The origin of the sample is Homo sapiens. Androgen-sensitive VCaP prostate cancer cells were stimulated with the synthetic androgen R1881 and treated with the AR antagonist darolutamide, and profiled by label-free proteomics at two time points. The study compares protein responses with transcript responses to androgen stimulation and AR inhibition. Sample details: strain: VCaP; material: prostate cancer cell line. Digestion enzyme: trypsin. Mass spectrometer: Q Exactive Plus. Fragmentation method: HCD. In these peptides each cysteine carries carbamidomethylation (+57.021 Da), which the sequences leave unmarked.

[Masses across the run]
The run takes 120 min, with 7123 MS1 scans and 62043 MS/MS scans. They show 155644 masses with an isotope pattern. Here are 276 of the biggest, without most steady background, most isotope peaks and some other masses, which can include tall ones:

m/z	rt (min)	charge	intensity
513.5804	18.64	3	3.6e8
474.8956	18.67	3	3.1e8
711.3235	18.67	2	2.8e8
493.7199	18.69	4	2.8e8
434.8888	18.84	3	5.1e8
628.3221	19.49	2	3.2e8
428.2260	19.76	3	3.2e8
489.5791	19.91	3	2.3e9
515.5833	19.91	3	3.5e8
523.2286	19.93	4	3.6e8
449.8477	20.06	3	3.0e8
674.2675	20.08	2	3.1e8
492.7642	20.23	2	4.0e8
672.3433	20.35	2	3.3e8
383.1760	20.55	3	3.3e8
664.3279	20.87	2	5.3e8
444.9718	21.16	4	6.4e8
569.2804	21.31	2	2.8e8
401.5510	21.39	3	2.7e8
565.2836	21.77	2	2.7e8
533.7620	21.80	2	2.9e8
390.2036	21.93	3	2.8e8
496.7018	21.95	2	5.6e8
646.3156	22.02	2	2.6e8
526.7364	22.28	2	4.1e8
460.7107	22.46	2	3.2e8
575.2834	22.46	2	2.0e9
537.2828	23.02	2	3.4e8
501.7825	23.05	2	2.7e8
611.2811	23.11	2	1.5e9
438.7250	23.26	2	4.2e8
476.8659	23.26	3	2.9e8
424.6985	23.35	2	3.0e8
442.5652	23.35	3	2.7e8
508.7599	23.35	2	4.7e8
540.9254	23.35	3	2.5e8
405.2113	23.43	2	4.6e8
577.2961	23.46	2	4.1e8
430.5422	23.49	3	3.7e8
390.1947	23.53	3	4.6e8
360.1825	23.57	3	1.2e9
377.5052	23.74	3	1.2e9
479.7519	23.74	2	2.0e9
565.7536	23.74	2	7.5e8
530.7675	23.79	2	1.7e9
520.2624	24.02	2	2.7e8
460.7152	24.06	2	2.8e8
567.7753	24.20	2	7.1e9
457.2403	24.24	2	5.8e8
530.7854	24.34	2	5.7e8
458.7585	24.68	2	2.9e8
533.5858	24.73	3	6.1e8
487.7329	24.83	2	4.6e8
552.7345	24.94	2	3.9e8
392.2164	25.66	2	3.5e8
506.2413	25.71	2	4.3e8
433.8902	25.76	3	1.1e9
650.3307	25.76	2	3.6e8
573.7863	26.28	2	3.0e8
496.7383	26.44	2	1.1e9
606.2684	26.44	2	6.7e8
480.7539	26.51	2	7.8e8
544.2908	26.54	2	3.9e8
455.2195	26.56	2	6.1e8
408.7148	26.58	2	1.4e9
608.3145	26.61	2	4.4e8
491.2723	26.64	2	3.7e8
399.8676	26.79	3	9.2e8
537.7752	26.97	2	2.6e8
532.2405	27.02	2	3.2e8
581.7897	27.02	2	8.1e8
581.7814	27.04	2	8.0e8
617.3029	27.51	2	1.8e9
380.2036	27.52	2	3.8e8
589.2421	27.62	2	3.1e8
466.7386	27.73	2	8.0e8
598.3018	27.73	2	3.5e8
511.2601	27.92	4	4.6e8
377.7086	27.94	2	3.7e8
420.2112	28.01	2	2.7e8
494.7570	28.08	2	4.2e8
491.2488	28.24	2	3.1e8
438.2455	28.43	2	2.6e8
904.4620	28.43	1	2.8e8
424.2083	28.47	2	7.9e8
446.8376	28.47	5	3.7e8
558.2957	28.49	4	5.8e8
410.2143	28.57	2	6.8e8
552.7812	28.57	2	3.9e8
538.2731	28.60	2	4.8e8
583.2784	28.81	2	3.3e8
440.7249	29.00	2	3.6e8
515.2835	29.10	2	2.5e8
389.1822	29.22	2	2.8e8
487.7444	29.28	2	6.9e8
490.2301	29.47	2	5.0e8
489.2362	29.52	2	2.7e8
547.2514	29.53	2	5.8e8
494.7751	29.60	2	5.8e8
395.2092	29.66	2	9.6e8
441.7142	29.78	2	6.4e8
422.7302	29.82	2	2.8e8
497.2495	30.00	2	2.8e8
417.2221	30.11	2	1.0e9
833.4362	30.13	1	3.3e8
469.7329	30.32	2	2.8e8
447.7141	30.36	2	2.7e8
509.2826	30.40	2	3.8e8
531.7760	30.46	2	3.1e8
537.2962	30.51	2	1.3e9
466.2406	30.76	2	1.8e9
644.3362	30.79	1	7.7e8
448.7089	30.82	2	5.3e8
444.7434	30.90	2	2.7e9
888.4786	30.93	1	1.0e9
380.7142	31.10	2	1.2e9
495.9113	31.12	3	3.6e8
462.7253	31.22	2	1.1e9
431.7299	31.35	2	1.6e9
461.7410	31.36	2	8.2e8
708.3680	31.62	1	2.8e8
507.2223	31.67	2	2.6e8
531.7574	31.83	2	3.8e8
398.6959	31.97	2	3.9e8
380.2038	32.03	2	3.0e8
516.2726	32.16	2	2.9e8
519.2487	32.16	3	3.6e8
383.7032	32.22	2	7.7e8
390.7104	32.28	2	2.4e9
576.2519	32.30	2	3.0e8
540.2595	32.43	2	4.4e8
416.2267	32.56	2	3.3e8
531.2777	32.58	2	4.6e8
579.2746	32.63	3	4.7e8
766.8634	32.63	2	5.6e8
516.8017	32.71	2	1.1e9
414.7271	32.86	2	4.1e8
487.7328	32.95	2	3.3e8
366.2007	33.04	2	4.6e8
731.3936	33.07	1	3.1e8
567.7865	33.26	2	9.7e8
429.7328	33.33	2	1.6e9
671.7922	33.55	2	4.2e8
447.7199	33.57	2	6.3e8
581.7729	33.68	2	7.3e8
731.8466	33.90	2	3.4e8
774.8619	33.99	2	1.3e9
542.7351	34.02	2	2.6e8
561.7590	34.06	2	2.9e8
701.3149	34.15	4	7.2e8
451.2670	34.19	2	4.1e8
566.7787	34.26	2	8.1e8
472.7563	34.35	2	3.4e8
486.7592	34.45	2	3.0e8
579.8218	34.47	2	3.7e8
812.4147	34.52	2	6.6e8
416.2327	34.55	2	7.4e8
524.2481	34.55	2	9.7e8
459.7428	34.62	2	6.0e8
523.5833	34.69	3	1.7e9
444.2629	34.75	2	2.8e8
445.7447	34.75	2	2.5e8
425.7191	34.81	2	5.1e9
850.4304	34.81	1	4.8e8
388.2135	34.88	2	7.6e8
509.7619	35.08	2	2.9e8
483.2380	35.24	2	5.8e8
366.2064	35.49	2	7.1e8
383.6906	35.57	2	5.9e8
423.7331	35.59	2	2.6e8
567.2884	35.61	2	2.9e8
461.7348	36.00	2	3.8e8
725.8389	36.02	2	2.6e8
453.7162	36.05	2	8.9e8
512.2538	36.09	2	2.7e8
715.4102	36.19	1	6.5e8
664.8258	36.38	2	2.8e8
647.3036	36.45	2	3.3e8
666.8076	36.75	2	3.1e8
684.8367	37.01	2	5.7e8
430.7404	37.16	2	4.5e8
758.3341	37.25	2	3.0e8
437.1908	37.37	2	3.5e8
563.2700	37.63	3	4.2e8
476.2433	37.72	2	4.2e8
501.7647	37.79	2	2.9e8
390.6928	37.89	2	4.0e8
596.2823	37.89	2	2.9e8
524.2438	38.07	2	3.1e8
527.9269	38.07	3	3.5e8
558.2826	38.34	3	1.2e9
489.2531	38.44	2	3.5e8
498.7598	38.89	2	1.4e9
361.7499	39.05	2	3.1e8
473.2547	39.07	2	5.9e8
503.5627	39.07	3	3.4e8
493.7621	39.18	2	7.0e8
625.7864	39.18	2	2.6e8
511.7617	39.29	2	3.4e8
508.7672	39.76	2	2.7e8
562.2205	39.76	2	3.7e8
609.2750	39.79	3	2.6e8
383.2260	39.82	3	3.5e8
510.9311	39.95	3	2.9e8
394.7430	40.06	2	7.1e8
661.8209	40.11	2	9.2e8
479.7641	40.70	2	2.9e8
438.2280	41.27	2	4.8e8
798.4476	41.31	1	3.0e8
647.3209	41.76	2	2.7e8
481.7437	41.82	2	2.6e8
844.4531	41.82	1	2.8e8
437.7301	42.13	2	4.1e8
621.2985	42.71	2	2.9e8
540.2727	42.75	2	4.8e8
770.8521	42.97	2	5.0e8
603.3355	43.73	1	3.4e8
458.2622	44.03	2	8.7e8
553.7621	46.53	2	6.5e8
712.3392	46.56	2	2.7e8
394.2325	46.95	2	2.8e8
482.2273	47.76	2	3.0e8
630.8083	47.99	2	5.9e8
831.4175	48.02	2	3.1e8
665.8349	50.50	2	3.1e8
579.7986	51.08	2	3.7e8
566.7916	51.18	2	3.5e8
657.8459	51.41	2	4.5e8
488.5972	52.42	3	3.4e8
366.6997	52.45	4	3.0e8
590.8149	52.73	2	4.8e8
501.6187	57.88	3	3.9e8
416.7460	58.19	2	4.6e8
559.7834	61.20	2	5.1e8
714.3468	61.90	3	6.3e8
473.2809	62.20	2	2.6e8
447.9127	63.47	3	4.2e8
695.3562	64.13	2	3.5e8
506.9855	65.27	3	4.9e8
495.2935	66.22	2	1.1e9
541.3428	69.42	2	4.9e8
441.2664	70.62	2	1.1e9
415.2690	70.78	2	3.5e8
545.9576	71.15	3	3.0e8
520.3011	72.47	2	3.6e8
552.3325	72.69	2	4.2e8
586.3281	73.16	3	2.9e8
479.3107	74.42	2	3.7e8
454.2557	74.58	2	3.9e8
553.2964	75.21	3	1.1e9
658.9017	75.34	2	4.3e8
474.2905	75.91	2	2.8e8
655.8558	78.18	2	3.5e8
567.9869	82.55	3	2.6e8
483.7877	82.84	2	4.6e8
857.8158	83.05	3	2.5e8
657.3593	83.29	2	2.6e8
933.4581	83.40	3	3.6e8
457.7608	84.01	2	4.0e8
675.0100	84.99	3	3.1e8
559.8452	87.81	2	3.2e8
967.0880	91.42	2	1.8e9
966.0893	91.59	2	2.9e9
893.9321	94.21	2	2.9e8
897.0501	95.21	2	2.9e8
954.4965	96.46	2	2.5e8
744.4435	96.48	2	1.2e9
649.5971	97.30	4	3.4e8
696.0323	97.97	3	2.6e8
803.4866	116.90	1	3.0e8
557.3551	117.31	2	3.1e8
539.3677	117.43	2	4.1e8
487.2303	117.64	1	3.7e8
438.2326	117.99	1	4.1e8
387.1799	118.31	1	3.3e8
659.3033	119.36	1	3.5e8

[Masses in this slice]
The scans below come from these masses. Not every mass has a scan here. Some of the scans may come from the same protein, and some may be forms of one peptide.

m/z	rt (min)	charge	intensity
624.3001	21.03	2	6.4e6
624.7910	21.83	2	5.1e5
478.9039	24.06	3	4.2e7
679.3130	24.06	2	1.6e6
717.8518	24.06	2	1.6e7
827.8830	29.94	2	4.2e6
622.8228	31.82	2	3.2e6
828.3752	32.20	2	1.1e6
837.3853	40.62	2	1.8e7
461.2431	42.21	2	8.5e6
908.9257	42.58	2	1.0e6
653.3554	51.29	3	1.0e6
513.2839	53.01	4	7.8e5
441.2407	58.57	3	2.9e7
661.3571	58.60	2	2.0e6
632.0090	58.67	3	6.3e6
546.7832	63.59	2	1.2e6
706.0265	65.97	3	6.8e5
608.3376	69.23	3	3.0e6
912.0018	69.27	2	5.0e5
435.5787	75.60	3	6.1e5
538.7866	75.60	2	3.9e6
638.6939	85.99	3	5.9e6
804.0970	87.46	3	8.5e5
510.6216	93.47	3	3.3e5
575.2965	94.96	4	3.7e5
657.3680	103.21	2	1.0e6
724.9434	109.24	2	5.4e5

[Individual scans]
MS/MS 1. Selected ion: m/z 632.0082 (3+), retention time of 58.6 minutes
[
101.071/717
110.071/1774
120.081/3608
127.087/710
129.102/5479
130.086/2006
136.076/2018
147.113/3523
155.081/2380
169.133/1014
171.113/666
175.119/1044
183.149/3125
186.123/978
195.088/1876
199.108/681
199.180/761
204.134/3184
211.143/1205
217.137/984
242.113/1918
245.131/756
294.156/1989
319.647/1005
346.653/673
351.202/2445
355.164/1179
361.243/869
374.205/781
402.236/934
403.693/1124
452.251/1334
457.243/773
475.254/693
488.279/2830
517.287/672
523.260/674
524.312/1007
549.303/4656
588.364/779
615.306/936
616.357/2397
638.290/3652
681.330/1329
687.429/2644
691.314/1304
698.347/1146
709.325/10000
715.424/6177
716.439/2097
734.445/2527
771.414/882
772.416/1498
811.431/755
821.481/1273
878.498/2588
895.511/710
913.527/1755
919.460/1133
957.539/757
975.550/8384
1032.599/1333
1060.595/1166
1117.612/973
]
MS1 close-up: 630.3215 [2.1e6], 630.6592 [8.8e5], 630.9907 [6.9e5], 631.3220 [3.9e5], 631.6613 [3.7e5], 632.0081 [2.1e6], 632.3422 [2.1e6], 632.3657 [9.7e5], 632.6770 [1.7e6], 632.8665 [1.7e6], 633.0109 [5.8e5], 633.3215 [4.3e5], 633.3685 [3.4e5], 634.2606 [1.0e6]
Explained peaks:
ion	m/z
y1	147.113
y3	361.243
y4	524.312
y6	734.445
y7	821.481
y8	878.498
y9	975.550
y9++	488.279
b2	195.088
b3	294.156
b5	523.260
b6	638.290
b6++	319.647
b7	709.325
b7++	355.164
b8++	403.693
b9	919.460
y1-H2O	129.102
y1-NH3	130.086
y6-H2O	716.439
y7-H2O++	402.236
y9-H2O	957.539
b7-H2O	691.314
b7-NH3++	346.653
a7	681.330
int. PG-CO	127.087
int. PG	155.081
int. PI-CO	183.149
int. PI	211.143
int. PGS	242.113
int. PLY	374.205
int. PLYT	475.254
Imm-Q	101.071
Imm-H	110.071
Imm-Y	136.076
Assignment: GHVTQDAPIPGSPLYTIK - 99%
From: 116 kDa U5 small nuclear ribonucleoprotein component (EFTUD2, Q15029)
Likely interfering peptide: RFVNVVPTFGK [z=2] - y2 204.134, y3 351.202, y4 452.251, b4 517.287, y5 549.303, b5 616.357, b6 715.424, b8 913.527, b9 1060.595, b10 1117.612

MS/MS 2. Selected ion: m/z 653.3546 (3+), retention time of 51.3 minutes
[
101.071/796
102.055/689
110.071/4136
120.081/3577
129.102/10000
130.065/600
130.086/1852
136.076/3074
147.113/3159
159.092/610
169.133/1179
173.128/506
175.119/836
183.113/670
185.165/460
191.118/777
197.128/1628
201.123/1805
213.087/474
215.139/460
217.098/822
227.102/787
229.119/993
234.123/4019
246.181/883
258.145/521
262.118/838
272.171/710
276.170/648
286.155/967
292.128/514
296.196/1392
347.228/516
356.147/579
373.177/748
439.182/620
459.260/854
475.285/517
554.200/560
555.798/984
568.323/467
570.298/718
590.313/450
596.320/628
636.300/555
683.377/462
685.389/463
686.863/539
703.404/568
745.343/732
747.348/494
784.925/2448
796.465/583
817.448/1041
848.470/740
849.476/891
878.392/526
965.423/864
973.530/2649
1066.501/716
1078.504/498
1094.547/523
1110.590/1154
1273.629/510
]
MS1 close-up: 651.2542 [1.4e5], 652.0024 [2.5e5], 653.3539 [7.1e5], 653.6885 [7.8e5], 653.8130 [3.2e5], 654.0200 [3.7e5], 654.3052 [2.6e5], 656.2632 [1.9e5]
Explained peaks:
ion	m/z
y1	147.113
y2	246.181
y3	347.228
y4	475.285
y5	590.313
y6	703.404
y7	817.448
y9	973.530
y10	1110.590
y10++	555.798
y12++	686.863
y14++	784.925
b2	262.118
b7	848.470
y1-H2O	129.102
y1-NH3	130.086
y6-H2O	685.389
b5-H2O	568.323
a2	234.123
int. PV-CO	169.133
int. TV-CO	173.128
int. TV-H2O	183.113
int. PV	197.128
int. TV	201.123
int. FK	276.170
int. PVV	296.196
int. PVVY	459.260
int. PVVYH	596.320
Imm-Q	101.071
Imm-H	110.071
Imm-F	120.081
Imm-Y	136.076
Assignment: NFKPVVYHGVNLDQTVK - 99%
From: UPF0538 protein C2orf76 (C2orf76, Q3KRA6)
Likely interfering peptide: EVLSMDDEIQK [z=2] - b2 229.119, y6 747.348, y7 878.392, y8 965.423, y9 1078.504

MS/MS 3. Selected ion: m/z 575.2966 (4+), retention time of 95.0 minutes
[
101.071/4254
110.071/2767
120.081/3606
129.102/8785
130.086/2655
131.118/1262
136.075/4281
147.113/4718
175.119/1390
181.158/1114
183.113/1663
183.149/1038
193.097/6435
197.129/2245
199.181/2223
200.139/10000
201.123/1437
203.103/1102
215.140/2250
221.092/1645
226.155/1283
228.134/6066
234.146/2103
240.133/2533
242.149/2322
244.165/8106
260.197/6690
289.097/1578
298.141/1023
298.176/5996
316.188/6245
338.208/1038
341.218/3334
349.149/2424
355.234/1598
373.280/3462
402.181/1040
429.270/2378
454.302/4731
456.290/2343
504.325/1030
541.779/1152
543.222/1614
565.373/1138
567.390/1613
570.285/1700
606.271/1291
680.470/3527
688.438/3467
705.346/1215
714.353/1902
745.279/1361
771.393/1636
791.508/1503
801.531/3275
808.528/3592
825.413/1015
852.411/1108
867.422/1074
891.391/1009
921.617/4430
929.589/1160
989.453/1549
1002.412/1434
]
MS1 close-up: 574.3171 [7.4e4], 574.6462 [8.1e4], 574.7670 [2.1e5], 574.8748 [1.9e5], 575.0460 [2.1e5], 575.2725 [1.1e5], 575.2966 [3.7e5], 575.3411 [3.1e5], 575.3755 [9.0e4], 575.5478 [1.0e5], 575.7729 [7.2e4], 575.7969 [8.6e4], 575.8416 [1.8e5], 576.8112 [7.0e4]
Explained peaks: -
Assignment: unidentified
A peptide near this m/z would explain some peaks: NLLQLLPIPK [z=2] - y1 147.113, b2 228.134, y2 244.165, b3 341.218, y4 454.302, y5 567.390, y6 680.470, y7 808.528, y8 921.617

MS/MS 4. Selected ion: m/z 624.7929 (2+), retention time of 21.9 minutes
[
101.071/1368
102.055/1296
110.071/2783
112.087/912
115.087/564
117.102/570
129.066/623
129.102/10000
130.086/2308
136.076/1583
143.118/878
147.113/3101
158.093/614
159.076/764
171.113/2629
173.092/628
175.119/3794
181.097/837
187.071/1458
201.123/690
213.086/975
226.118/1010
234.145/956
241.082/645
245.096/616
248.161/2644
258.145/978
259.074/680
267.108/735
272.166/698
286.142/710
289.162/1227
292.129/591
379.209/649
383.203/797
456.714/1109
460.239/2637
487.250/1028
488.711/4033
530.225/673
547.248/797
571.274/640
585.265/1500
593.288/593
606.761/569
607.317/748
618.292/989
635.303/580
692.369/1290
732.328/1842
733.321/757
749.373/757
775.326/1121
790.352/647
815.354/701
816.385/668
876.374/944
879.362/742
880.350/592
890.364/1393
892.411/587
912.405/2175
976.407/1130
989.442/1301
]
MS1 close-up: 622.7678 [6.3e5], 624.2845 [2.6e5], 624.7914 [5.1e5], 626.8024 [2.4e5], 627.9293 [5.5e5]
Explained peaks:
ion	m/z
y1	147.113
y2	248.161
y4	460.239
y8	890.364
y9	989.442
y1-H2O	129.102
y1-NH3	130.086
y5-H2O	571.274
y5-H2O++	286.142
Imm-E	102.055
Assignment: KMVN[Deamidated]DAEPDTK - 95%
From: ATP-dependent RNA helicase DDX18 (DDX18, Q9NVP1)

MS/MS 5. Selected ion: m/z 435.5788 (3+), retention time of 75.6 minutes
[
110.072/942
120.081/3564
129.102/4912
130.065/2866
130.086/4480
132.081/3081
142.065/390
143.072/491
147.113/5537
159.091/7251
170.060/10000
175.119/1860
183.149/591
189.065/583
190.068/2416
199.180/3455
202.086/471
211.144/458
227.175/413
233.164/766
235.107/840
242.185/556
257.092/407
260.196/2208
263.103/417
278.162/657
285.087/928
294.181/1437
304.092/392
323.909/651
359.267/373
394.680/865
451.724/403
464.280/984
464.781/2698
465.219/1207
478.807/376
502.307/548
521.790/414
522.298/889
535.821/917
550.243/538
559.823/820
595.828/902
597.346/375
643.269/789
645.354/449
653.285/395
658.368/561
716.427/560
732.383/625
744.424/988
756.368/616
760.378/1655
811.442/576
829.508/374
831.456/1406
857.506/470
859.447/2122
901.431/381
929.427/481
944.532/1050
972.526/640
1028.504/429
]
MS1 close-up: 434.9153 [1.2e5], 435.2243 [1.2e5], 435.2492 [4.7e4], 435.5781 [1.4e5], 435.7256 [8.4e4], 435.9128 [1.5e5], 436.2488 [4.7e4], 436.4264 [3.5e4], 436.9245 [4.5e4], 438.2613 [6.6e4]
Explained peaks:
ion	m/z
y1	147.113
y2	260.196
y3	359.267
y8++	502.307
y9++	559.823
y1-H2O	129.102
y1-NH3	130.086
y2-H2O	242.185
b7-NH3	929.427
b7-NH3++	465.219
b8-NH3	1028.504
int. DFMR	550.243
Imm-F	120.081
Imm-W	159.091
Assignment: WDFMRPIVLK - 99%
From: Cullin-5 (CUL5, Q93034)

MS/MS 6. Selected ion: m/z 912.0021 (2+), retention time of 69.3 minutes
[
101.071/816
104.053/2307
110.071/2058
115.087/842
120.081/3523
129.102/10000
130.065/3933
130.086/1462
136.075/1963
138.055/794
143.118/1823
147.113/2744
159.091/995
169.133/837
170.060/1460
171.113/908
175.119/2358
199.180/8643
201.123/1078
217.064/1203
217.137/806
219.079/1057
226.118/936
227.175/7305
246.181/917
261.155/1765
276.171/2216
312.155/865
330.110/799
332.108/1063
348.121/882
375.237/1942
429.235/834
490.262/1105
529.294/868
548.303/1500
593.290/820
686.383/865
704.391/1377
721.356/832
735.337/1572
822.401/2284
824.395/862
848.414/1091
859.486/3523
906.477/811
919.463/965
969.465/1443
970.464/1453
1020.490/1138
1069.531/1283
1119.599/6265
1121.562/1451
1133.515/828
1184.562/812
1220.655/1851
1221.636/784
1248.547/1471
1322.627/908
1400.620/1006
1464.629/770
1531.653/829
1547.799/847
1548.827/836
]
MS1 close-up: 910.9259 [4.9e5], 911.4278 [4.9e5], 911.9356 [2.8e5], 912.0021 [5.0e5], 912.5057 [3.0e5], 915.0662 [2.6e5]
Explained peaks:
ion	m/z
y1	147.113
y2	261.155
y5	548.303
y8	859.486
y10	1119.599
y11	1220.655
b2	276.171
b3	375.237
b4	490.262
b6	704.391
y1-H2O	129.102
y1-NH3	130.086
b6-H2O	686.383
int. VDLT	429.235
Imm-F	120.081
Imm-Y	136.075
Assignment: FKVDLTPYPTISSINK - 99%
From: Maleylacetoacetate isomerase (GSTZ1, O43708)

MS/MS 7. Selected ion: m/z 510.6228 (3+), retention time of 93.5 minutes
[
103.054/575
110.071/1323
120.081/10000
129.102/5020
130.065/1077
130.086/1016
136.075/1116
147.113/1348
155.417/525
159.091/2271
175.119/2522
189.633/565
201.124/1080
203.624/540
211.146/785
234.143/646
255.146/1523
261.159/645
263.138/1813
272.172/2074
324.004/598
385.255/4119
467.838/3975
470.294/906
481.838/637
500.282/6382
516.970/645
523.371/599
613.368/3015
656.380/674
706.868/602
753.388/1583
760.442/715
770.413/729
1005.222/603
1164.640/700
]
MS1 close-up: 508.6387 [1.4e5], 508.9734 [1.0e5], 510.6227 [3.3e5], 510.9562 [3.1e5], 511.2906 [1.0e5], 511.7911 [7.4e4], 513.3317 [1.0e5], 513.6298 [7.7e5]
Explained peaks:
ion	m/z
y1	175.119
y2	272.172
y3	385.255
y4	500.282
y5	613.368
y6	760.442
b4	470.294
b5	656.380
b6	770.413
y2-NH3	255.146
b6-NH3	753.388
int. IP	211.146
int. FL	261.159
Imm-F	120.081
Imm-W	159.091
Assignment: KLDLWNFLDIPR - 99%
From: Rho guanine nucleotide exchange factor 3 (ARHGEF3, Q9NR81)

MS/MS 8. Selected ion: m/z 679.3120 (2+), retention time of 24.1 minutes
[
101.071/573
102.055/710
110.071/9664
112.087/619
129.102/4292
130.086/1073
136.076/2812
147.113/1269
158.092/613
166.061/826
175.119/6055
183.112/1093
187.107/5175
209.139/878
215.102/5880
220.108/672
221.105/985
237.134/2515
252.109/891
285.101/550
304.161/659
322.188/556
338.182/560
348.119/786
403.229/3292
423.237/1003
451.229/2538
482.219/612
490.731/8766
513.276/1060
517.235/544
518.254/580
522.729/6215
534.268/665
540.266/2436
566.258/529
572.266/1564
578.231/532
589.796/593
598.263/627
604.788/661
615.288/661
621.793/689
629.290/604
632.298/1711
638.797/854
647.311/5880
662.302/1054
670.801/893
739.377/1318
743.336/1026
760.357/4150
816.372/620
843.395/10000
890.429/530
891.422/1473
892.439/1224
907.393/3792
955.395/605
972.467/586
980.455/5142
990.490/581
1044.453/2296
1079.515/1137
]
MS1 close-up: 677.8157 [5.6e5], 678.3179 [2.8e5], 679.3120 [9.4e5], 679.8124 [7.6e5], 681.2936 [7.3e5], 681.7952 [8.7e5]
Explained peaks:
ion	m/z
y1	175.119
y2	304.161
y3	403.229
y4	518.254
y5	632.298
y6	760.357
y7	907.393
y8	1044.453
y8++	522.729
y9++	572.266
y10++	621.793
b2	215.102
b4	451.229
b5	598.263
b8	955.395
y1-NH3	158.092
y6-NH3	743.336
y7-CH4SO	843.395
y8-CH4SO	980.455
y8-CH4SO++	490.731
y9-CH4SO	1079.515
y9-CH4SO++	540.266
y10-CH4SO++	589.796
b5-CH4SO	534.268
a2	187.107
a4	423.237
precursor-CH4SO++	647.311
precursor-NH3++	670.801
int. VH-CO	209.139
int. VH	237.134
int. HM[Oxidation]	285.101
Imm-Q	101.071
Imm-E	102.055
Imm-H	110.071
Imm-R-NH3	112.087
Assignment: DVVHM[Oxidation]QNDVER - 99%
From: Lysine-specific demethylase PHF2 (PHF2, O75151)

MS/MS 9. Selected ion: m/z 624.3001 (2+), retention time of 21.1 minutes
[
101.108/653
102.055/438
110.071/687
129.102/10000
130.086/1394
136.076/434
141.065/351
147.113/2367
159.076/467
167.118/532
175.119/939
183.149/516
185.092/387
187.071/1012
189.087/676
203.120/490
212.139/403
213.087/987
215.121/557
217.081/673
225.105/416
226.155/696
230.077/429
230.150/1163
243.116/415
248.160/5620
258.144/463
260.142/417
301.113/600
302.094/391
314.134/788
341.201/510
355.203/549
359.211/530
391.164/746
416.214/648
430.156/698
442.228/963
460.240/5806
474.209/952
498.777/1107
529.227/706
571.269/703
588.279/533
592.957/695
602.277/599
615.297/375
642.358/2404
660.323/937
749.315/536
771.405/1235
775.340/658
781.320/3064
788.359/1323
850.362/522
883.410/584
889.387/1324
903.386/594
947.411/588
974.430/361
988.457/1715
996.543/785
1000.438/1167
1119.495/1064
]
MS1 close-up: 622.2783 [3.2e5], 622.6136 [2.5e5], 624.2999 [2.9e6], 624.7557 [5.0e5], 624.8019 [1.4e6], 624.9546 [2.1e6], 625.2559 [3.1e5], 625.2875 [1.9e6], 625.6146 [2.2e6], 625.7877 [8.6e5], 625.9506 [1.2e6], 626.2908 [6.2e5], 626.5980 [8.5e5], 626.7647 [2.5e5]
Compared with scan 4, this peptide measures about 0.99 Da lighter. Shared peaks include that scan's y1, y2 and y4. Shifted by that mass: scan 4's y8 to 889.387, y9 to 988.457.
Explained peaks:
ion	m/z
y1	147.113
y2	248.160
y4	460.240
y6	660.323
y7	775.340
y8	889.387
y9	988.457
y10	1119.495
b2	260.142
b3	359.211
b5	588.279
b7	788.359
b9	1000.438
y1-H2O	129.102
y1-NH3	130.086
y2-H2O	230.150
y4-H2O	442.228
y5-H2O	571.269
b2-NH3	243.116
b3-H2O	341.201
a1	101.108
precursor-H2O++	615.297
int. PD-CO	185.092
int. DT-CO	189.087
int. PD	213.087
int. DT	217.081
int. ND	230.077
int. NDA	301.113
int. PDT	314.134
int. NDAE	430.156
Imm-E	102.055
Assignment: KMVNDAEPDTK - 99%
From: ATP-dependent RNA helicase DDX18 (DDX18, Q9NVP1)
Likely interfering peptide: ADDPTM[Oxidation]GEGPDK [z=2] - b2 187.071, y4 416.214, y6 602.277, y7 749.315, y8 850.362, y9 947.411

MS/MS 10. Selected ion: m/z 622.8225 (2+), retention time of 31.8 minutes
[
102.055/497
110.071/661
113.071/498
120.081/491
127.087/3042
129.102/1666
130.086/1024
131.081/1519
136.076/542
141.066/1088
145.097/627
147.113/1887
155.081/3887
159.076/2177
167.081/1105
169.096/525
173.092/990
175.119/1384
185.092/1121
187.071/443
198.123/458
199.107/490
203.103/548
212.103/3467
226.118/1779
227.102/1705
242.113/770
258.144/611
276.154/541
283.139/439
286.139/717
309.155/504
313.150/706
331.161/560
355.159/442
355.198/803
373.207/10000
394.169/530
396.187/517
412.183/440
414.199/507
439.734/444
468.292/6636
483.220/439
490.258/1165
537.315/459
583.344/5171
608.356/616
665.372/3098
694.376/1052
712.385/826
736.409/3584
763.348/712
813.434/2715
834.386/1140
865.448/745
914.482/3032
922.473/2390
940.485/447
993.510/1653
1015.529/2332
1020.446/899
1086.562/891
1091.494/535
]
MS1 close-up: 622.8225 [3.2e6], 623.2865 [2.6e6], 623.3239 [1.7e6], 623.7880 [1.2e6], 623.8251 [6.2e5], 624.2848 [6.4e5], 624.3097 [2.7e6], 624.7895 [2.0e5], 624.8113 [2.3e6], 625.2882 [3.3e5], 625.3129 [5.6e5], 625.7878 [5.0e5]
Explained peaks:
ion	m/z
y1	147.113
y2	276.154
y3	373.207
y5	583.344
y6	712.385
y7	813.434
y8	914.482
y9	1015.529
y10	1086.562
b2	159.076
b4	331.161
y1-H2O	129.102
y1-NH3	130.086
y2-H2O	258.144
y3-H2O	355.198
y6-H2O	694.376
b2-H2O	141.066
b3-H2O	212.103
b4-H2O	313.150
b5-H2O	414.199
a2	131.081
int. AT-CO	145.097
int. AT-H2O	155.081
int. AT	173.092
int. TT-H2O	185.092
int. EP-CO	199.107
int. TT	203.103
int. EP	227.102
Imm-E	102.055
Assignment: ASATTTEPLPEK - 99%
From: Tumor protein D52 (TPD52, P55327)

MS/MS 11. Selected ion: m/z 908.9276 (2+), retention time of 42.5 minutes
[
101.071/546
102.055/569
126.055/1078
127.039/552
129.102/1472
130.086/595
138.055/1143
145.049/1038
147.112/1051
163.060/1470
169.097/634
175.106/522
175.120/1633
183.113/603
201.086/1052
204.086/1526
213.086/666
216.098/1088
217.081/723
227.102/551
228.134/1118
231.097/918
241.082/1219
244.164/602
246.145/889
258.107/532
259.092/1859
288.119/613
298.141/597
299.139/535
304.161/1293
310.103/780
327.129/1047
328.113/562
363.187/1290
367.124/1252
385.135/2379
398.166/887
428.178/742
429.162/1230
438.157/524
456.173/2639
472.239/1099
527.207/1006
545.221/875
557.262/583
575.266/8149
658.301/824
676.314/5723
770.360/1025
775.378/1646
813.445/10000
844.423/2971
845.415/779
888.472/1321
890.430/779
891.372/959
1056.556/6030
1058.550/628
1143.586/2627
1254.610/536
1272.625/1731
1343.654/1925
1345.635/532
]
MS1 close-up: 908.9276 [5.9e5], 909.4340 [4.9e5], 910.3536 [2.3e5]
Explained peaks:
ion	m/z
y1	147.112
y3	363.187
y5	575.266
y6	676.314
y7	775.378
y8	888.472
y10	1056.556
y11	1143.586
y12	1272.625
y13	1343.654
b2	259.092
b6	545.221
y1-H2O	129.102
y1-NH3	130.086
y6-H2O	658.301
y12-H2O	1254.610
b2-H2O	241.082
b3-H2O	328.113
b4-H2O	385.135
b5-H2O	456.173
b6-H2O	527.207
a1	102.055
a2	231.097
int. PA	169.097
int. AE	201.086
int. PD	213.086
int. SGA	216.098
int. ES	217.081
int. AES	288.119
int. PDSE	429.162
Assignment: EESGAAESPALVTPDSEK - 99%
From: Protein KTI12 homolog (KTI12, Q96EK9)

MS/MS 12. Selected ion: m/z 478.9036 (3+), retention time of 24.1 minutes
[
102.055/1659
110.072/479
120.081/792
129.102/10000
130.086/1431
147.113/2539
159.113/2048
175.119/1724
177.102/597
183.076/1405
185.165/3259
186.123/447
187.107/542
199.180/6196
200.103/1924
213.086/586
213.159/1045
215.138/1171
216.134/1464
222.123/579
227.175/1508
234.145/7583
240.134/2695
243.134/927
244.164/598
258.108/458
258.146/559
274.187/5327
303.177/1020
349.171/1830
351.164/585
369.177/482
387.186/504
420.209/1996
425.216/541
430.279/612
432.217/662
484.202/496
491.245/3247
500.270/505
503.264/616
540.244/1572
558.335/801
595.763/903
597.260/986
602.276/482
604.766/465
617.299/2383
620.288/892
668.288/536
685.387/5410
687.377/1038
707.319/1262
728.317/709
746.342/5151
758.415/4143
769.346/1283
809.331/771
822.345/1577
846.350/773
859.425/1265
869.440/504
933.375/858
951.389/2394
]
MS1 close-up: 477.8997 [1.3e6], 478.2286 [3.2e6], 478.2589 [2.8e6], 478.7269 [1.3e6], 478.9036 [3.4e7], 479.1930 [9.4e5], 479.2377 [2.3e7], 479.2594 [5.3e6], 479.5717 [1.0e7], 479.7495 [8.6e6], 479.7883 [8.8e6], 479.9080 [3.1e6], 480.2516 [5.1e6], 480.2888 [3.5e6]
Explained peaks:
ion	m/z
y1	147.113
y2	234.145
y3	349.171
y4	420.209
y5	491.245
y6	620.288
y7	707.319
y8	822.345
y9	951.389
y10++	540.244
y11++	604.766
b2	227.175
y1-H2O	129.102
y1-NH3	130.086
y2-H2O	216.134
y6-H2O	602.276
y9-H2O	933.375
y11-H2O++	595.763
a2	199.180
int. AAD	258.108
int. EKE-H2O	369.177
int. EKE	387.186
int. LEKE	500.270
Imm-E	102.055
Assignment: LLEKEDSEAADSK - 99%
From: Beta/gamma crystallin domain-containing protein 1 (CRYBG1, Q9Y4K1)
Likely interfering peptide: VLENAEGAR [z=2] - y1 175.119, b2 213.159, y3 303.177, y4 432.217, y6 617.299, y7 746.342, y8 859.425

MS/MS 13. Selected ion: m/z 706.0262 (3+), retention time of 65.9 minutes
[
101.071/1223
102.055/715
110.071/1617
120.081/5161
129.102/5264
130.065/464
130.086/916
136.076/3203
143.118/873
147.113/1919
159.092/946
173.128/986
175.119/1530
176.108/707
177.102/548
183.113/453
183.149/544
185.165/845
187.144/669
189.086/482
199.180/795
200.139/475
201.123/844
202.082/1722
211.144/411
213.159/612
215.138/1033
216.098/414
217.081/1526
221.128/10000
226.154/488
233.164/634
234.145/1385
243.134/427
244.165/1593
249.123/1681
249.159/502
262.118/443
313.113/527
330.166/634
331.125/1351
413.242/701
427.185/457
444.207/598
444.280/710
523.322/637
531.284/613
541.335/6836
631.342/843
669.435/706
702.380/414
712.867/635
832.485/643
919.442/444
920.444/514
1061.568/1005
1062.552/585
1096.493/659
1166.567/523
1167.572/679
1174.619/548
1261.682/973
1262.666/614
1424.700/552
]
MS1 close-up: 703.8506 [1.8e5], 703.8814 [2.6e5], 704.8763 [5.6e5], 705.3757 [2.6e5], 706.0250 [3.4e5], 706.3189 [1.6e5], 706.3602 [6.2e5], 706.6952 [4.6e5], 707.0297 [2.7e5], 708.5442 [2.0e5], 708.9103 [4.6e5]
Explained peaks:
ion	m/z
y1	147.113
y2	234.145
y4	444.280
y5	541.335
y6	669.435
y7	832.485
y9	1061.568
y9++	531.284
y11	1261.682
y11++	631.342
y12++	712.867
b2	249.123
y1-H2O	129.102
y1-NH3	130.086
y5-H2O	523.322
a2	221.128
int. SL-CO	173.128
int. SL-H2O	183.113
int. PI-CO	183.149
int. SE-CO	189.086
int. SL	201.123
int. NS	202.082
int. PI	211.144
int. EL-CO	215.138
int. SE	217.081
int. KP	226.154
int. EL	243.134
int. FN	262.118
int. NSE-H2O	313.113
int. SEL	330.166
int. NSE	331.125
int. NSEL	444.207
Imm-E	102.055
Imm-F	120.081
Imm-Y	136.076
Assignment: TFNSELYSLNDYKPPISK - 99%
From: SR-related and CTD-associated factor 8 (SCAF8, Q9UPN6)

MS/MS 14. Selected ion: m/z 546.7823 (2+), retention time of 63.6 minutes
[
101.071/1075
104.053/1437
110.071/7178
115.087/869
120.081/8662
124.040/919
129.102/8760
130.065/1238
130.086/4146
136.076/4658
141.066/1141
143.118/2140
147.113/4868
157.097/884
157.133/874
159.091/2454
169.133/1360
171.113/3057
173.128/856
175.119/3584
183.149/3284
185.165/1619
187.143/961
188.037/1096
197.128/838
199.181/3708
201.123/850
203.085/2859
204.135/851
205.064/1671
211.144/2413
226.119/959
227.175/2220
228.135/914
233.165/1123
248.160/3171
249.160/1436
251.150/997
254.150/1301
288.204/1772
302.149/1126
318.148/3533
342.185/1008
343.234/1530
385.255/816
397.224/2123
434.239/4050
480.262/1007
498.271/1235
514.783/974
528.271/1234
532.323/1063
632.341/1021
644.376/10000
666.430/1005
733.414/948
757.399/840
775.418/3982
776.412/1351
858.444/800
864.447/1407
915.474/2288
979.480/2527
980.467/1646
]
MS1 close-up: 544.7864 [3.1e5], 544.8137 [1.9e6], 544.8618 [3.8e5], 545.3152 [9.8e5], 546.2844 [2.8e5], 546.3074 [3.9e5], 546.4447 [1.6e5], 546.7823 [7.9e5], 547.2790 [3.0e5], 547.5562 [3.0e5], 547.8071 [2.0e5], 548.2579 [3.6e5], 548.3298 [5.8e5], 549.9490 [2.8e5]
Explained peaks:
ion	m/z
y1	147.113
y2	248.160
y3	434.239
y5	644.376
y6	775.418
y8	979.480
b2	171.113
b3	318.148
y1-H2O	129.102
y1-NH3	130.086
y6-H2O	757.399
y8-CH4SO	915.474
b3-CH4SO	254.150
a2	143.118
precursor-CH4SO++	514.783
int. MPL	342.185
int. PLW	397.224
int. PLWT	498.271
Imm-M	104.053
Imm-W	159.091
Assignment: LGM[Oxidation]MPLWTK - 99%
From: Large ribosomal subunit protein uL3m (MRPL3, P09001)

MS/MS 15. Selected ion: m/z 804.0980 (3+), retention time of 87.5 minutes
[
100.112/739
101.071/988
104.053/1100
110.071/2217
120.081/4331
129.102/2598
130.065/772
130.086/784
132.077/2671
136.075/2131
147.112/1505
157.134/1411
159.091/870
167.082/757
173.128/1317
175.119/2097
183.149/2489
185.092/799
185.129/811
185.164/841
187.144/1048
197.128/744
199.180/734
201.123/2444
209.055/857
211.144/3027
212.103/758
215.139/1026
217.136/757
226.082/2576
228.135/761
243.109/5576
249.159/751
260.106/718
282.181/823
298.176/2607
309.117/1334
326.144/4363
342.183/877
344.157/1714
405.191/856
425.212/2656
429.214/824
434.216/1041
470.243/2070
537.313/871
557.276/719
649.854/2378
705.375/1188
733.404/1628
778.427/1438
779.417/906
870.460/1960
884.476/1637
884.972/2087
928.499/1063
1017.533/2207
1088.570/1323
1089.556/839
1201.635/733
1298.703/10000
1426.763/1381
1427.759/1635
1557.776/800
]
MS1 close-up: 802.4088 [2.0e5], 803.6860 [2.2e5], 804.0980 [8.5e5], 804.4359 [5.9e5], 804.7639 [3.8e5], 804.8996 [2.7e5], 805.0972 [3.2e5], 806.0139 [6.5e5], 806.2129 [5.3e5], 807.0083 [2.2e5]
Explained peaks:
ion	m/z
y1	175.119
y3	434.216
y6	733.404
y7	870.460
y8	1017.533
y9	1088.570
y10	1201.635
y11	1298.703
y11++	649.854
y12	1426.763
y13++	779.417
y15++	884.476
b2	243.109
b3	344.157
y12-NH3++	705.375
b2-NH3	226.082
b3-H2O	326.144
b4-H2O	425.212
int. LA-CO	157.134
int. SP-H2O	167.082
int. TV-CO	173.128
int. PL-CO	183.149
int. SP	185.092
int. LA	185.129
int. TV	201.123
int. PL	211.144
int. MQ	260.106
int. PLA	282.181
int. LSP	298.176
int. PLM	342.183
int. SPLM	429.214
int. PLMQ	470.243
Imm-Q	101.071
Imm-M	104.053
Imm-H	110.071
Imm-F	120.081
y15++ M+1	884.972
y12 M+1	1427.759
Assignment: NQTVLSPLMQPLAFHSLVMQR - 99%
From: AT-rich interactive domain-containing protein 5B (ARID5B, Q14865)

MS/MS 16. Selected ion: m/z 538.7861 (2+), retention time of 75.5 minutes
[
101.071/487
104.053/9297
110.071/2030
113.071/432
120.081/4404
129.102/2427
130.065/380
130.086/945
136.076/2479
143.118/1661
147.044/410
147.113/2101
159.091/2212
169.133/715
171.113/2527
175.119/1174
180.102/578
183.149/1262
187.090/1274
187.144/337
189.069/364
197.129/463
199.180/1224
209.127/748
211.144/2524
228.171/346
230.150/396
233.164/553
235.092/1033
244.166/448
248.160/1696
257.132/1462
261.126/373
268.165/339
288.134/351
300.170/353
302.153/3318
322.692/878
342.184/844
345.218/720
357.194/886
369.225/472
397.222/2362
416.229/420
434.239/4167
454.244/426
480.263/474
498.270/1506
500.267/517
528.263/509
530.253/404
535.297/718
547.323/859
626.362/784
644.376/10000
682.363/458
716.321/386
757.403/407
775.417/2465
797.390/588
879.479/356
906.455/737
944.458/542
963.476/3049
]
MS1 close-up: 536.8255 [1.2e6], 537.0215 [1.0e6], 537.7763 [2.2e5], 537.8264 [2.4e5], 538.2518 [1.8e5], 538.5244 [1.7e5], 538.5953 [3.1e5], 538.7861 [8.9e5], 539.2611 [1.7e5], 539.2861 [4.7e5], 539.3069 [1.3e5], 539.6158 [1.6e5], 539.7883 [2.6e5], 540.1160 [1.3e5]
Compared with scan 14, the neutral mass is about 15.99 Da lighter. Recurring here: that scan's b2, y1, y2, y3, y5 and y6. Shifted by that mass: that scan's b3 to 302.153, y8 to 963.476.
Explained peaks:
ion	m/z
y1	147.113
y2	248.160
y3	434.239
y4	547.323
y5	644.376
y5++	322.692
y6	775.417
y7	906.455
y8	963.476
b2	171.113
b3	302.153
y1-H2O	129.102
y1-NH3	130.086
y2-H2O	230.150
y3-H2O	416.229
y5-H2O	626.362
y6-H2O	757.403
a2	143.118
int. PL-CO	183.149
int. GM	189.069
int. PL	211.144
int. WT	288.134
int. LW	300.170
int. MPL	342.184
int. PLW	397.222
int. PLWT	498.270
int. MPLW	528.263
Imm-M	104.053
Imm-W	159.091
Assignment: LGMMPLWTK - 99%
From: Large ribosomal subunit protein uL3m (MRPL3, P09001)

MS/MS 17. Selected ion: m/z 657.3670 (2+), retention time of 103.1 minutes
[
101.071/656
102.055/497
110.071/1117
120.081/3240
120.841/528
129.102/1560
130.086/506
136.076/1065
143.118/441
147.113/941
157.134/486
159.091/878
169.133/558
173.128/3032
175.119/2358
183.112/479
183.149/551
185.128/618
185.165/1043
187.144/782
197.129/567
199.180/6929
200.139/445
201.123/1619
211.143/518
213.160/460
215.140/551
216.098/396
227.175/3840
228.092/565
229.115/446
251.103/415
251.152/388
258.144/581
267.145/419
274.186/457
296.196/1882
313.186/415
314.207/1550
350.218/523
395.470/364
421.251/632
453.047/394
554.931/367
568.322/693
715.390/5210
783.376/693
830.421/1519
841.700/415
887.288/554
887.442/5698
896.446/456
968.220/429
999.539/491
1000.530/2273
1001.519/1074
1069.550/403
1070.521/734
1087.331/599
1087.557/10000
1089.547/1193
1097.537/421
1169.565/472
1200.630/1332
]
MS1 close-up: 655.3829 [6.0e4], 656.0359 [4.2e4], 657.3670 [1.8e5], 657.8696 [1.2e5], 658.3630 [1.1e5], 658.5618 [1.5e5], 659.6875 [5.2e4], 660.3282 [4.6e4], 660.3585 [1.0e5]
Explained peaks:
ion	m/z
y1	175.119
y2	274.186
y3	421.251
y4	568.322
y5	715.390
y6	830.421
y7	887.442
y8	1000.530
y9	1087.557
y10	1200.630
b2	227.175
b3	314.207
y9-H2O	1069.550
y9-NH3	1070.521
b3-H2O	296.196
a2	199.180
int. LS-CO	173.128
int. LS-H2O	183.112
int. LS	201.123
int. SLG	258.144
Imm-F	120.081
Assignment: ILSLGDFFFVR - 99%
From: AT-rich interactive domain-containing protein 5B (ARID5B, Q14865)

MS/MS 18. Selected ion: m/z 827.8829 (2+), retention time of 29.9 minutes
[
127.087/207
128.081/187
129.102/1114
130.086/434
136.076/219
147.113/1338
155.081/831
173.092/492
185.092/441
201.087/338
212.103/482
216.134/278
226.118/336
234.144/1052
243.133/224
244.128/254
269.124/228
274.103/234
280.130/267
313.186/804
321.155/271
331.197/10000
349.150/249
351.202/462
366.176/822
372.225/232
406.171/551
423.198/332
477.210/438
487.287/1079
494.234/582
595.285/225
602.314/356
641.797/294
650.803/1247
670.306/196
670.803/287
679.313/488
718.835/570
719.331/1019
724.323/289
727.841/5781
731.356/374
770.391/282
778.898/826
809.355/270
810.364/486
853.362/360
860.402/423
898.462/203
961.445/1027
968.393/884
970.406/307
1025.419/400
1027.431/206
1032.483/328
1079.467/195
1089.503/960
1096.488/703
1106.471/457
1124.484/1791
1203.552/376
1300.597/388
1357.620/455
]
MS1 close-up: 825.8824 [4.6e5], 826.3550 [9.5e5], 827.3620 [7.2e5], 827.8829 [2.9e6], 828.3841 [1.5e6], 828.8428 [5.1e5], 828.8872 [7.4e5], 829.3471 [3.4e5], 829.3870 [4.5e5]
Explained peaks:
ion	m/z
y1	147.113
y2	234.144
y3	331.197
y5	487.287
y6	602.314
y7	731.356
y8	860.402
y9	961.445
y10	1032.483
y11	1089.503
y12	1203.552
y13	1300.597
y13++	650.803
y14	1357.620
y14++	679.313
y15++	727.841
b2	201.087
y1-H2O	129.102
y1-NH3	130.086
y2-H2O	216.134
y3-H2O	313.186
y13-H2O++	641.797
y14-H2O++	670.306
y14-NH3++	670.803
y15-H2O++	718.835
y15-NH3++	719.331
b3-H2O	280.130
a2	173.092
int. PG-CO	127.087
int. PG	155.081
int. PS	185.092
int. PN	212.103
int. APG	226.118
int. GPN	269.124
int. PGPN	366.176
int. PGPNG	423.198
int. PGPNGA	494.234
Assignment: EAPGPNGATEEDGVPSK - 99%
From: Choline-phosphate cytidylyltransferase A (PCYT1A, P49585)

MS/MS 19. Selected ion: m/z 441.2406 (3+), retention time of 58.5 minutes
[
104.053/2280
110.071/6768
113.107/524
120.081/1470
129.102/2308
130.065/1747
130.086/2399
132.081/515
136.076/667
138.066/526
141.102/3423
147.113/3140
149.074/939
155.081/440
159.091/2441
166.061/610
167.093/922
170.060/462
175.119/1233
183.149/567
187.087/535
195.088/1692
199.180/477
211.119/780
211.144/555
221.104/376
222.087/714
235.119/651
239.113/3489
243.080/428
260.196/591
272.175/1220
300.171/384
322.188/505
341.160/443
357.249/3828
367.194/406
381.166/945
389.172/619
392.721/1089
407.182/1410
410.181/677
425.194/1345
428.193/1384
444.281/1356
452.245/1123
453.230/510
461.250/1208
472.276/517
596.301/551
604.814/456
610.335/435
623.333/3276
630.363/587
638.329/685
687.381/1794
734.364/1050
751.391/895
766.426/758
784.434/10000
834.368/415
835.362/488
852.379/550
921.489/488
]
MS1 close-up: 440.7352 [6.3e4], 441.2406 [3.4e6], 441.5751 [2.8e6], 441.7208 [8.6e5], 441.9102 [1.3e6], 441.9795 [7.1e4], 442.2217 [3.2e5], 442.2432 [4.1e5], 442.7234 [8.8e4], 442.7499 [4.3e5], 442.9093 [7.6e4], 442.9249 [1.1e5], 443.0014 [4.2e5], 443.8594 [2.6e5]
Explained peaks:
ion	m/z
y1	147.113
y2	260.196
y3	357.249
y4	444.281
y5	630.363
y6	687.381
y7	784.434
y7++	392.721
y8	921.489
y8++	461.250
y10++	604.814
b2	300.171
y1-H2O	129.102
y1-NH3	130.086
y7-H2O	766.426
y8-H2O++	452.245
y10-NH3++	596.301
a2	272.175
int. PG	155.081
int. PL-CO	183.149
int. TH-CO	211.119
int. PL	211.144
int. TH-H2O	221.104
int. HP	235.119
int. TH	239.113
int. PGW	341.160
int. WTH-H2O	407.182
int. WTH	425.194
int. PGWS	428.193
int. PGWSPL	638.329
Imm-H	110.071
Imm-W	159.091
Assignment: IWTHPGWSPLK - 99%
From: U4/U6 small nuclear ribonucleoprotein Prp4 (PRPF4, O43172)

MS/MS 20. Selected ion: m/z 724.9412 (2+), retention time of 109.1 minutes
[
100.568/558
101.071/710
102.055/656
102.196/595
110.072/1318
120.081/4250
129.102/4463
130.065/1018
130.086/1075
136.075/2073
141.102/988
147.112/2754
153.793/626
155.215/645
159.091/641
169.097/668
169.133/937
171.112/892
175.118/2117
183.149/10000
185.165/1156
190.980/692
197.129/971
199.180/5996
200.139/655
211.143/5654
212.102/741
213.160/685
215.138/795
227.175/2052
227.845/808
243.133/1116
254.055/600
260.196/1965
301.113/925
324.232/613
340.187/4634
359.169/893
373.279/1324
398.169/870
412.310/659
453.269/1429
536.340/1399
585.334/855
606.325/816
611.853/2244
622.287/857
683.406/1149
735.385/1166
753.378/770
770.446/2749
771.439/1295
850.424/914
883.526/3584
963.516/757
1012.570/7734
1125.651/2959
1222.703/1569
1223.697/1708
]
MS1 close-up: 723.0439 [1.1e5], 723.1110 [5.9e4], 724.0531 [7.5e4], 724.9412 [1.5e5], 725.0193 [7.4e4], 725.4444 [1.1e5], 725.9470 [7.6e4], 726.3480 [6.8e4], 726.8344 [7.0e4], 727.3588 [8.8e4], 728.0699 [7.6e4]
Explained peaks:
ion	m/z
y1	147.112
y2	260.196
y3	373.279
y4	536.340
y5	683.406
y6	770.446
y7	883.526
y8	1012.570
y9	1125.651
y10	1222.703
y10++	611.853
b2	227.175
b3	324.232
y1-H2O	129.102
y1-NH3	130.086
a2	199.180
int. LP-CO	183.149
int. LP	211.143
int. LE-CO	215.138
int. LE	243.133
int. PLE	340.187
int. SFY	398.169
int. LPLE	453.269
Imm-E	102.055
Imm-F	120.081
Imm-Y	136.075
y10 M+1	1223.697
Assignment: LLPLELSFYLLK - 99%
From: F-box/WD repeat-containing protein 2 (FBXW2, Q9UKT8)

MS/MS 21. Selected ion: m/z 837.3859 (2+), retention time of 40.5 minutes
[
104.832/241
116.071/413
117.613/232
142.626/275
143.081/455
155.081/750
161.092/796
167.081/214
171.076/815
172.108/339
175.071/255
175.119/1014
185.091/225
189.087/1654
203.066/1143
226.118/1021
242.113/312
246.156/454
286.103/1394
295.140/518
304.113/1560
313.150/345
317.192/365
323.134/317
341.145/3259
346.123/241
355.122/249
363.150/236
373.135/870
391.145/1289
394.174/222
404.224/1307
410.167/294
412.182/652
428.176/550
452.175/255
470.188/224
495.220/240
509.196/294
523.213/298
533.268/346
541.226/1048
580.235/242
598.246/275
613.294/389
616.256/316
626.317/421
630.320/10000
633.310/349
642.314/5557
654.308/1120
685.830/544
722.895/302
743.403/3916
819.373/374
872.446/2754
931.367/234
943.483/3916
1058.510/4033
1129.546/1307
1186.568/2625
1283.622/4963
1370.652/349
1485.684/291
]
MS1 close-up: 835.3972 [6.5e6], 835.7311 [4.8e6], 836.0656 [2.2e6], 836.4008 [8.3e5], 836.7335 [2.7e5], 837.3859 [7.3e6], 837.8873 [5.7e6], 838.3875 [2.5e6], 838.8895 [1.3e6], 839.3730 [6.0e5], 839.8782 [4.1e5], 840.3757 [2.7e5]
Explained peaks:
ion	m/z
y1	175.119
y2	246.156
y3	317.192
y4	404.224
y5	533.268
y6	630.320
y7	743.403
y8	872.446
y9	943.483
y10	1058.510
y11	1129.546
y12	1186.568
y13	1283.622
y13++	642.314
y14	1370.652
y14++	685.830
y15	1485.684
b2	189.087
b3	304.113
b4	391.145
b7	616.256
b10	931.367
y6-NH3	613.294
y13-H2O++	633.310
b2-H2O	171.076
b3-H2O	286.103
b4-H2O	373.135
b5-H2O	470.188
b7-H2O	598.246
a2	161.092
a4	363.150
int. AA	143.081
int. PG	155.081
int. SP-H2O	167.081
int. DS-CO	175.071
int. SP	185.091
int. DS	203.066
int. PGA	226.118
int. SPG	242.113
int. SPGA	313.150
int. PGAD	341.145
int. PGADA	412.182
int. PGADAE	541.226
Assignment: STDSPGADAELPESAAR - 99%
From: Beta/gamma crystallin domain-containing protein 1 (CRYBG1, Q9Y4K1)

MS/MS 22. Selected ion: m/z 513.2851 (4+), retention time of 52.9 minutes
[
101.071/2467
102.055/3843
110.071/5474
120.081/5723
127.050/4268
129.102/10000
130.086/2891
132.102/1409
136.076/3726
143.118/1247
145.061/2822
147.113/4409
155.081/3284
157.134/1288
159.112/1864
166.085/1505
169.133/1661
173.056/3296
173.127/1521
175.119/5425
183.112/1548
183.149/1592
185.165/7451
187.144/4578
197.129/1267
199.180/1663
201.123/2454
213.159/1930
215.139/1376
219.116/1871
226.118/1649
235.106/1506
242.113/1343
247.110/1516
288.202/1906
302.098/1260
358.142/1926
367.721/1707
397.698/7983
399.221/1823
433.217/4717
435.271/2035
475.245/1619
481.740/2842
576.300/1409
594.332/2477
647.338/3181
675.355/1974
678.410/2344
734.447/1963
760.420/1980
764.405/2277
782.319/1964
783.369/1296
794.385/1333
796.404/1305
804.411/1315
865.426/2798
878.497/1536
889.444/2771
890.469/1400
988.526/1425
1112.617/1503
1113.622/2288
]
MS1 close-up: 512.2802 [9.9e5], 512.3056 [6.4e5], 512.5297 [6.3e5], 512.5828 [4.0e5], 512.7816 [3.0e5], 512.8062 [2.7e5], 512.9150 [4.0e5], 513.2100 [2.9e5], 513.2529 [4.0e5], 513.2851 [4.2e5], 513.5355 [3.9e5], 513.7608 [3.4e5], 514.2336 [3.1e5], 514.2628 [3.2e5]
Against scan 1, this peptide measures about 156.11 Da heavier. The peaks in common include that scan's y1, y6 and y8. Moved by the same mass, divided by the ion's charge: scan 1's b6 to 794.385 (b7 here), b6++ to 397.698 (b7++ here), b7 to 865.426 (b8 here), b7++ to 433.217 (b8++ here), b8++ to 481.740 (b9++ here).
Explained peaks:
ion	m/z
y1	147.113
y6	734.447
y6++	367.721
y8	878.497
b7	794.385
b7++	397.698
b8	865.426
b8++	433.217
b9++	481.740
y1-H2O	129.102
y1-NH3	130.086
int. PGS	242.113
Imm-Q	101.071
Imm-H	110.071
Imm-Y	136.076
Assignment: RGHVTQDAPIPGSPLYTIK - 90%
From: 116 kDa U5 small nuclear ribonucleoprotein component (EFTUD2, Q15029)

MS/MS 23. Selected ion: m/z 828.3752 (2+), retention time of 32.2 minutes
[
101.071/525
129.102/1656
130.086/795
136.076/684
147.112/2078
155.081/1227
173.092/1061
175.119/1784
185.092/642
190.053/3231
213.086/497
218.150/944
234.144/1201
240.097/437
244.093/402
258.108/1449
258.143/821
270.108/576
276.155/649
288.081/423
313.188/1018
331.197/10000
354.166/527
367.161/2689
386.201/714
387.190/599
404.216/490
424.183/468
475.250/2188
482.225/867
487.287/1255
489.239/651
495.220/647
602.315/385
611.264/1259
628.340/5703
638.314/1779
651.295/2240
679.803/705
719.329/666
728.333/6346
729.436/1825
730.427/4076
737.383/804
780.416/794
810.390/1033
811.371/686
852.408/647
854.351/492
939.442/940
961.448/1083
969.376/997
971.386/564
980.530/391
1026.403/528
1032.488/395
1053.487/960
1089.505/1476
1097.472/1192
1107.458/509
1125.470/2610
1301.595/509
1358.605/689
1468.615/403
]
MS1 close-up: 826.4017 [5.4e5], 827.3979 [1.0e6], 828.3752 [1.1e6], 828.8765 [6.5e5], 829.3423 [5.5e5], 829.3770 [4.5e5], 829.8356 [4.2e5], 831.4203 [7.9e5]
Relative to scan 18, the neutral mass is about 0.98 Da heavier. Shared peaks include that scan's y1, y2, y3, y5, y6, y9, y10 and y11. Moved by the same mass, divided by the ion's charge: scan 18's y13 to 1301.595, y13++ to 651.295, y14 to 1358.605, y14++ to 679.803, y15++ to 728.333.
Explained peaks:
ion	m/z
y1	147.112
y2	234.144
y3	331.197
y5	487.287
y6	602.315
y9	961.448
y10	1032.488
y11	1089.505
y13	1301.595
y13++	651.295
y14	1358.605
y14++	679.803
y15++	728.333
y1-H2O	129.102
y1-NH3	130.086
y3-H2O	313.188
y15-H2O++	719.329
a2	173.092
int. N[Deamidated]GA	244.093
int. GPN[Deamidated]	270.108
int. PGPN[Deamidated]	367.161
int. PGPN[Deamidated]G	424.183
int. PGPN[Deamidated]GA	495.220
Assignment: EAPGPN[Deamidated]GATEEDGVPSK - 98%
From: Choline-phosphate cytidylyltransferase A (PCYT1A, P49585)

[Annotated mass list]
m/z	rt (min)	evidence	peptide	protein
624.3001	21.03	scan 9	KMVNDAEPDTK	DDX18
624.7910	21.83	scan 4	KMVN[Deamidated]DAEPDTK	DDX18
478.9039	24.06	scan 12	LLEKEDSEAADSK	CRYBG1
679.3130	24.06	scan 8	DVVHM[Oxidation]QNDVER	PHF2
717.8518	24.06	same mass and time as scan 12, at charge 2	LLEKEDSEAADSK	CRYBG1
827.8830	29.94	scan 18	EAPGPNGATEEDGVPSK	PCYT1A
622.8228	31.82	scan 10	ASATTTEPLPEK	TPD52
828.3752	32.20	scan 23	EAPGPN[Deamidated]GATEEDGVPSK	PCYT1A
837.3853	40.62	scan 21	STDSPGADAELPESAAR	CRYBG1
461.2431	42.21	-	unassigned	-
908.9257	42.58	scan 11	EESGAAESPALVTPDSEK	KTI12
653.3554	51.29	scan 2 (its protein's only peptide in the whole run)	NFKPVVYHGVNLDQTVK	C2orf76 (rests on one peptide)
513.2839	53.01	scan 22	RGHVTQDAPIPGSPLYTIK	EFTUD2
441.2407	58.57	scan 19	IWTHPGWSPLK	PRPF4
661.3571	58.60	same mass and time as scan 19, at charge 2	IWTHPGWSPLK	PRPF4
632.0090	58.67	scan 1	GHVTQDAPIPGSPLYTIK	EFTUD2
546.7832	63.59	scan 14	LGM[Oxidation]MPLWTK	MRPL3
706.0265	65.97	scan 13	TFNSELYSLNDYKPPISK	SCAF8
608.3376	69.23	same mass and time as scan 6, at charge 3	FKVDLTPYPTISSINK	GSTZ1
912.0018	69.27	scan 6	FKVDLTPYPTISSINK	GSTZ1
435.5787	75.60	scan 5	WDFMRPIVLK	CUL5
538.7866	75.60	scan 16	LGMMPLWTK	MRPL3
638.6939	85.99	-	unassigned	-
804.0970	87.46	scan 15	NQTVLSPLMQPLAFHSLVMQR	ARID5B
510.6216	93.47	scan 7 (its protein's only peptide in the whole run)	KLDLWNFLDIPR	ARHGEF3 (rests on one peptide)
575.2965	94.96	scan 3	unassigned	-
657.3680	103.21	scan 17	ILSLGDFFFVR	ARID5B
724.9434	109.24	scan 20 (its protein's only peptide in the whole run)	LLPLELSFYLLK	FBXW2 (rests on one peptide)

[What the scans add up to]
- Scans 1 and 22: 2 peptides of 116 kDa U5 small nuclear ribonucleoprotein component (EFTUD2, Q15029). These scans cover residues 854-872 of its 972 residues.
- Scans 12 and 21: 2 peptides of Beta/gamma crystallin domain-containing protein 1 (CRYBG1, Q9Y4K1). These scans cover residues 427-443 and 812-824 of its 2131 residues.
- Scans 15 and 17: 2 peptides of AT-rich interactive domain-containing protein 5B (ARID5B, Q14865). These scans cover residues 35-45 and 1108-1128 of its 1188 residues.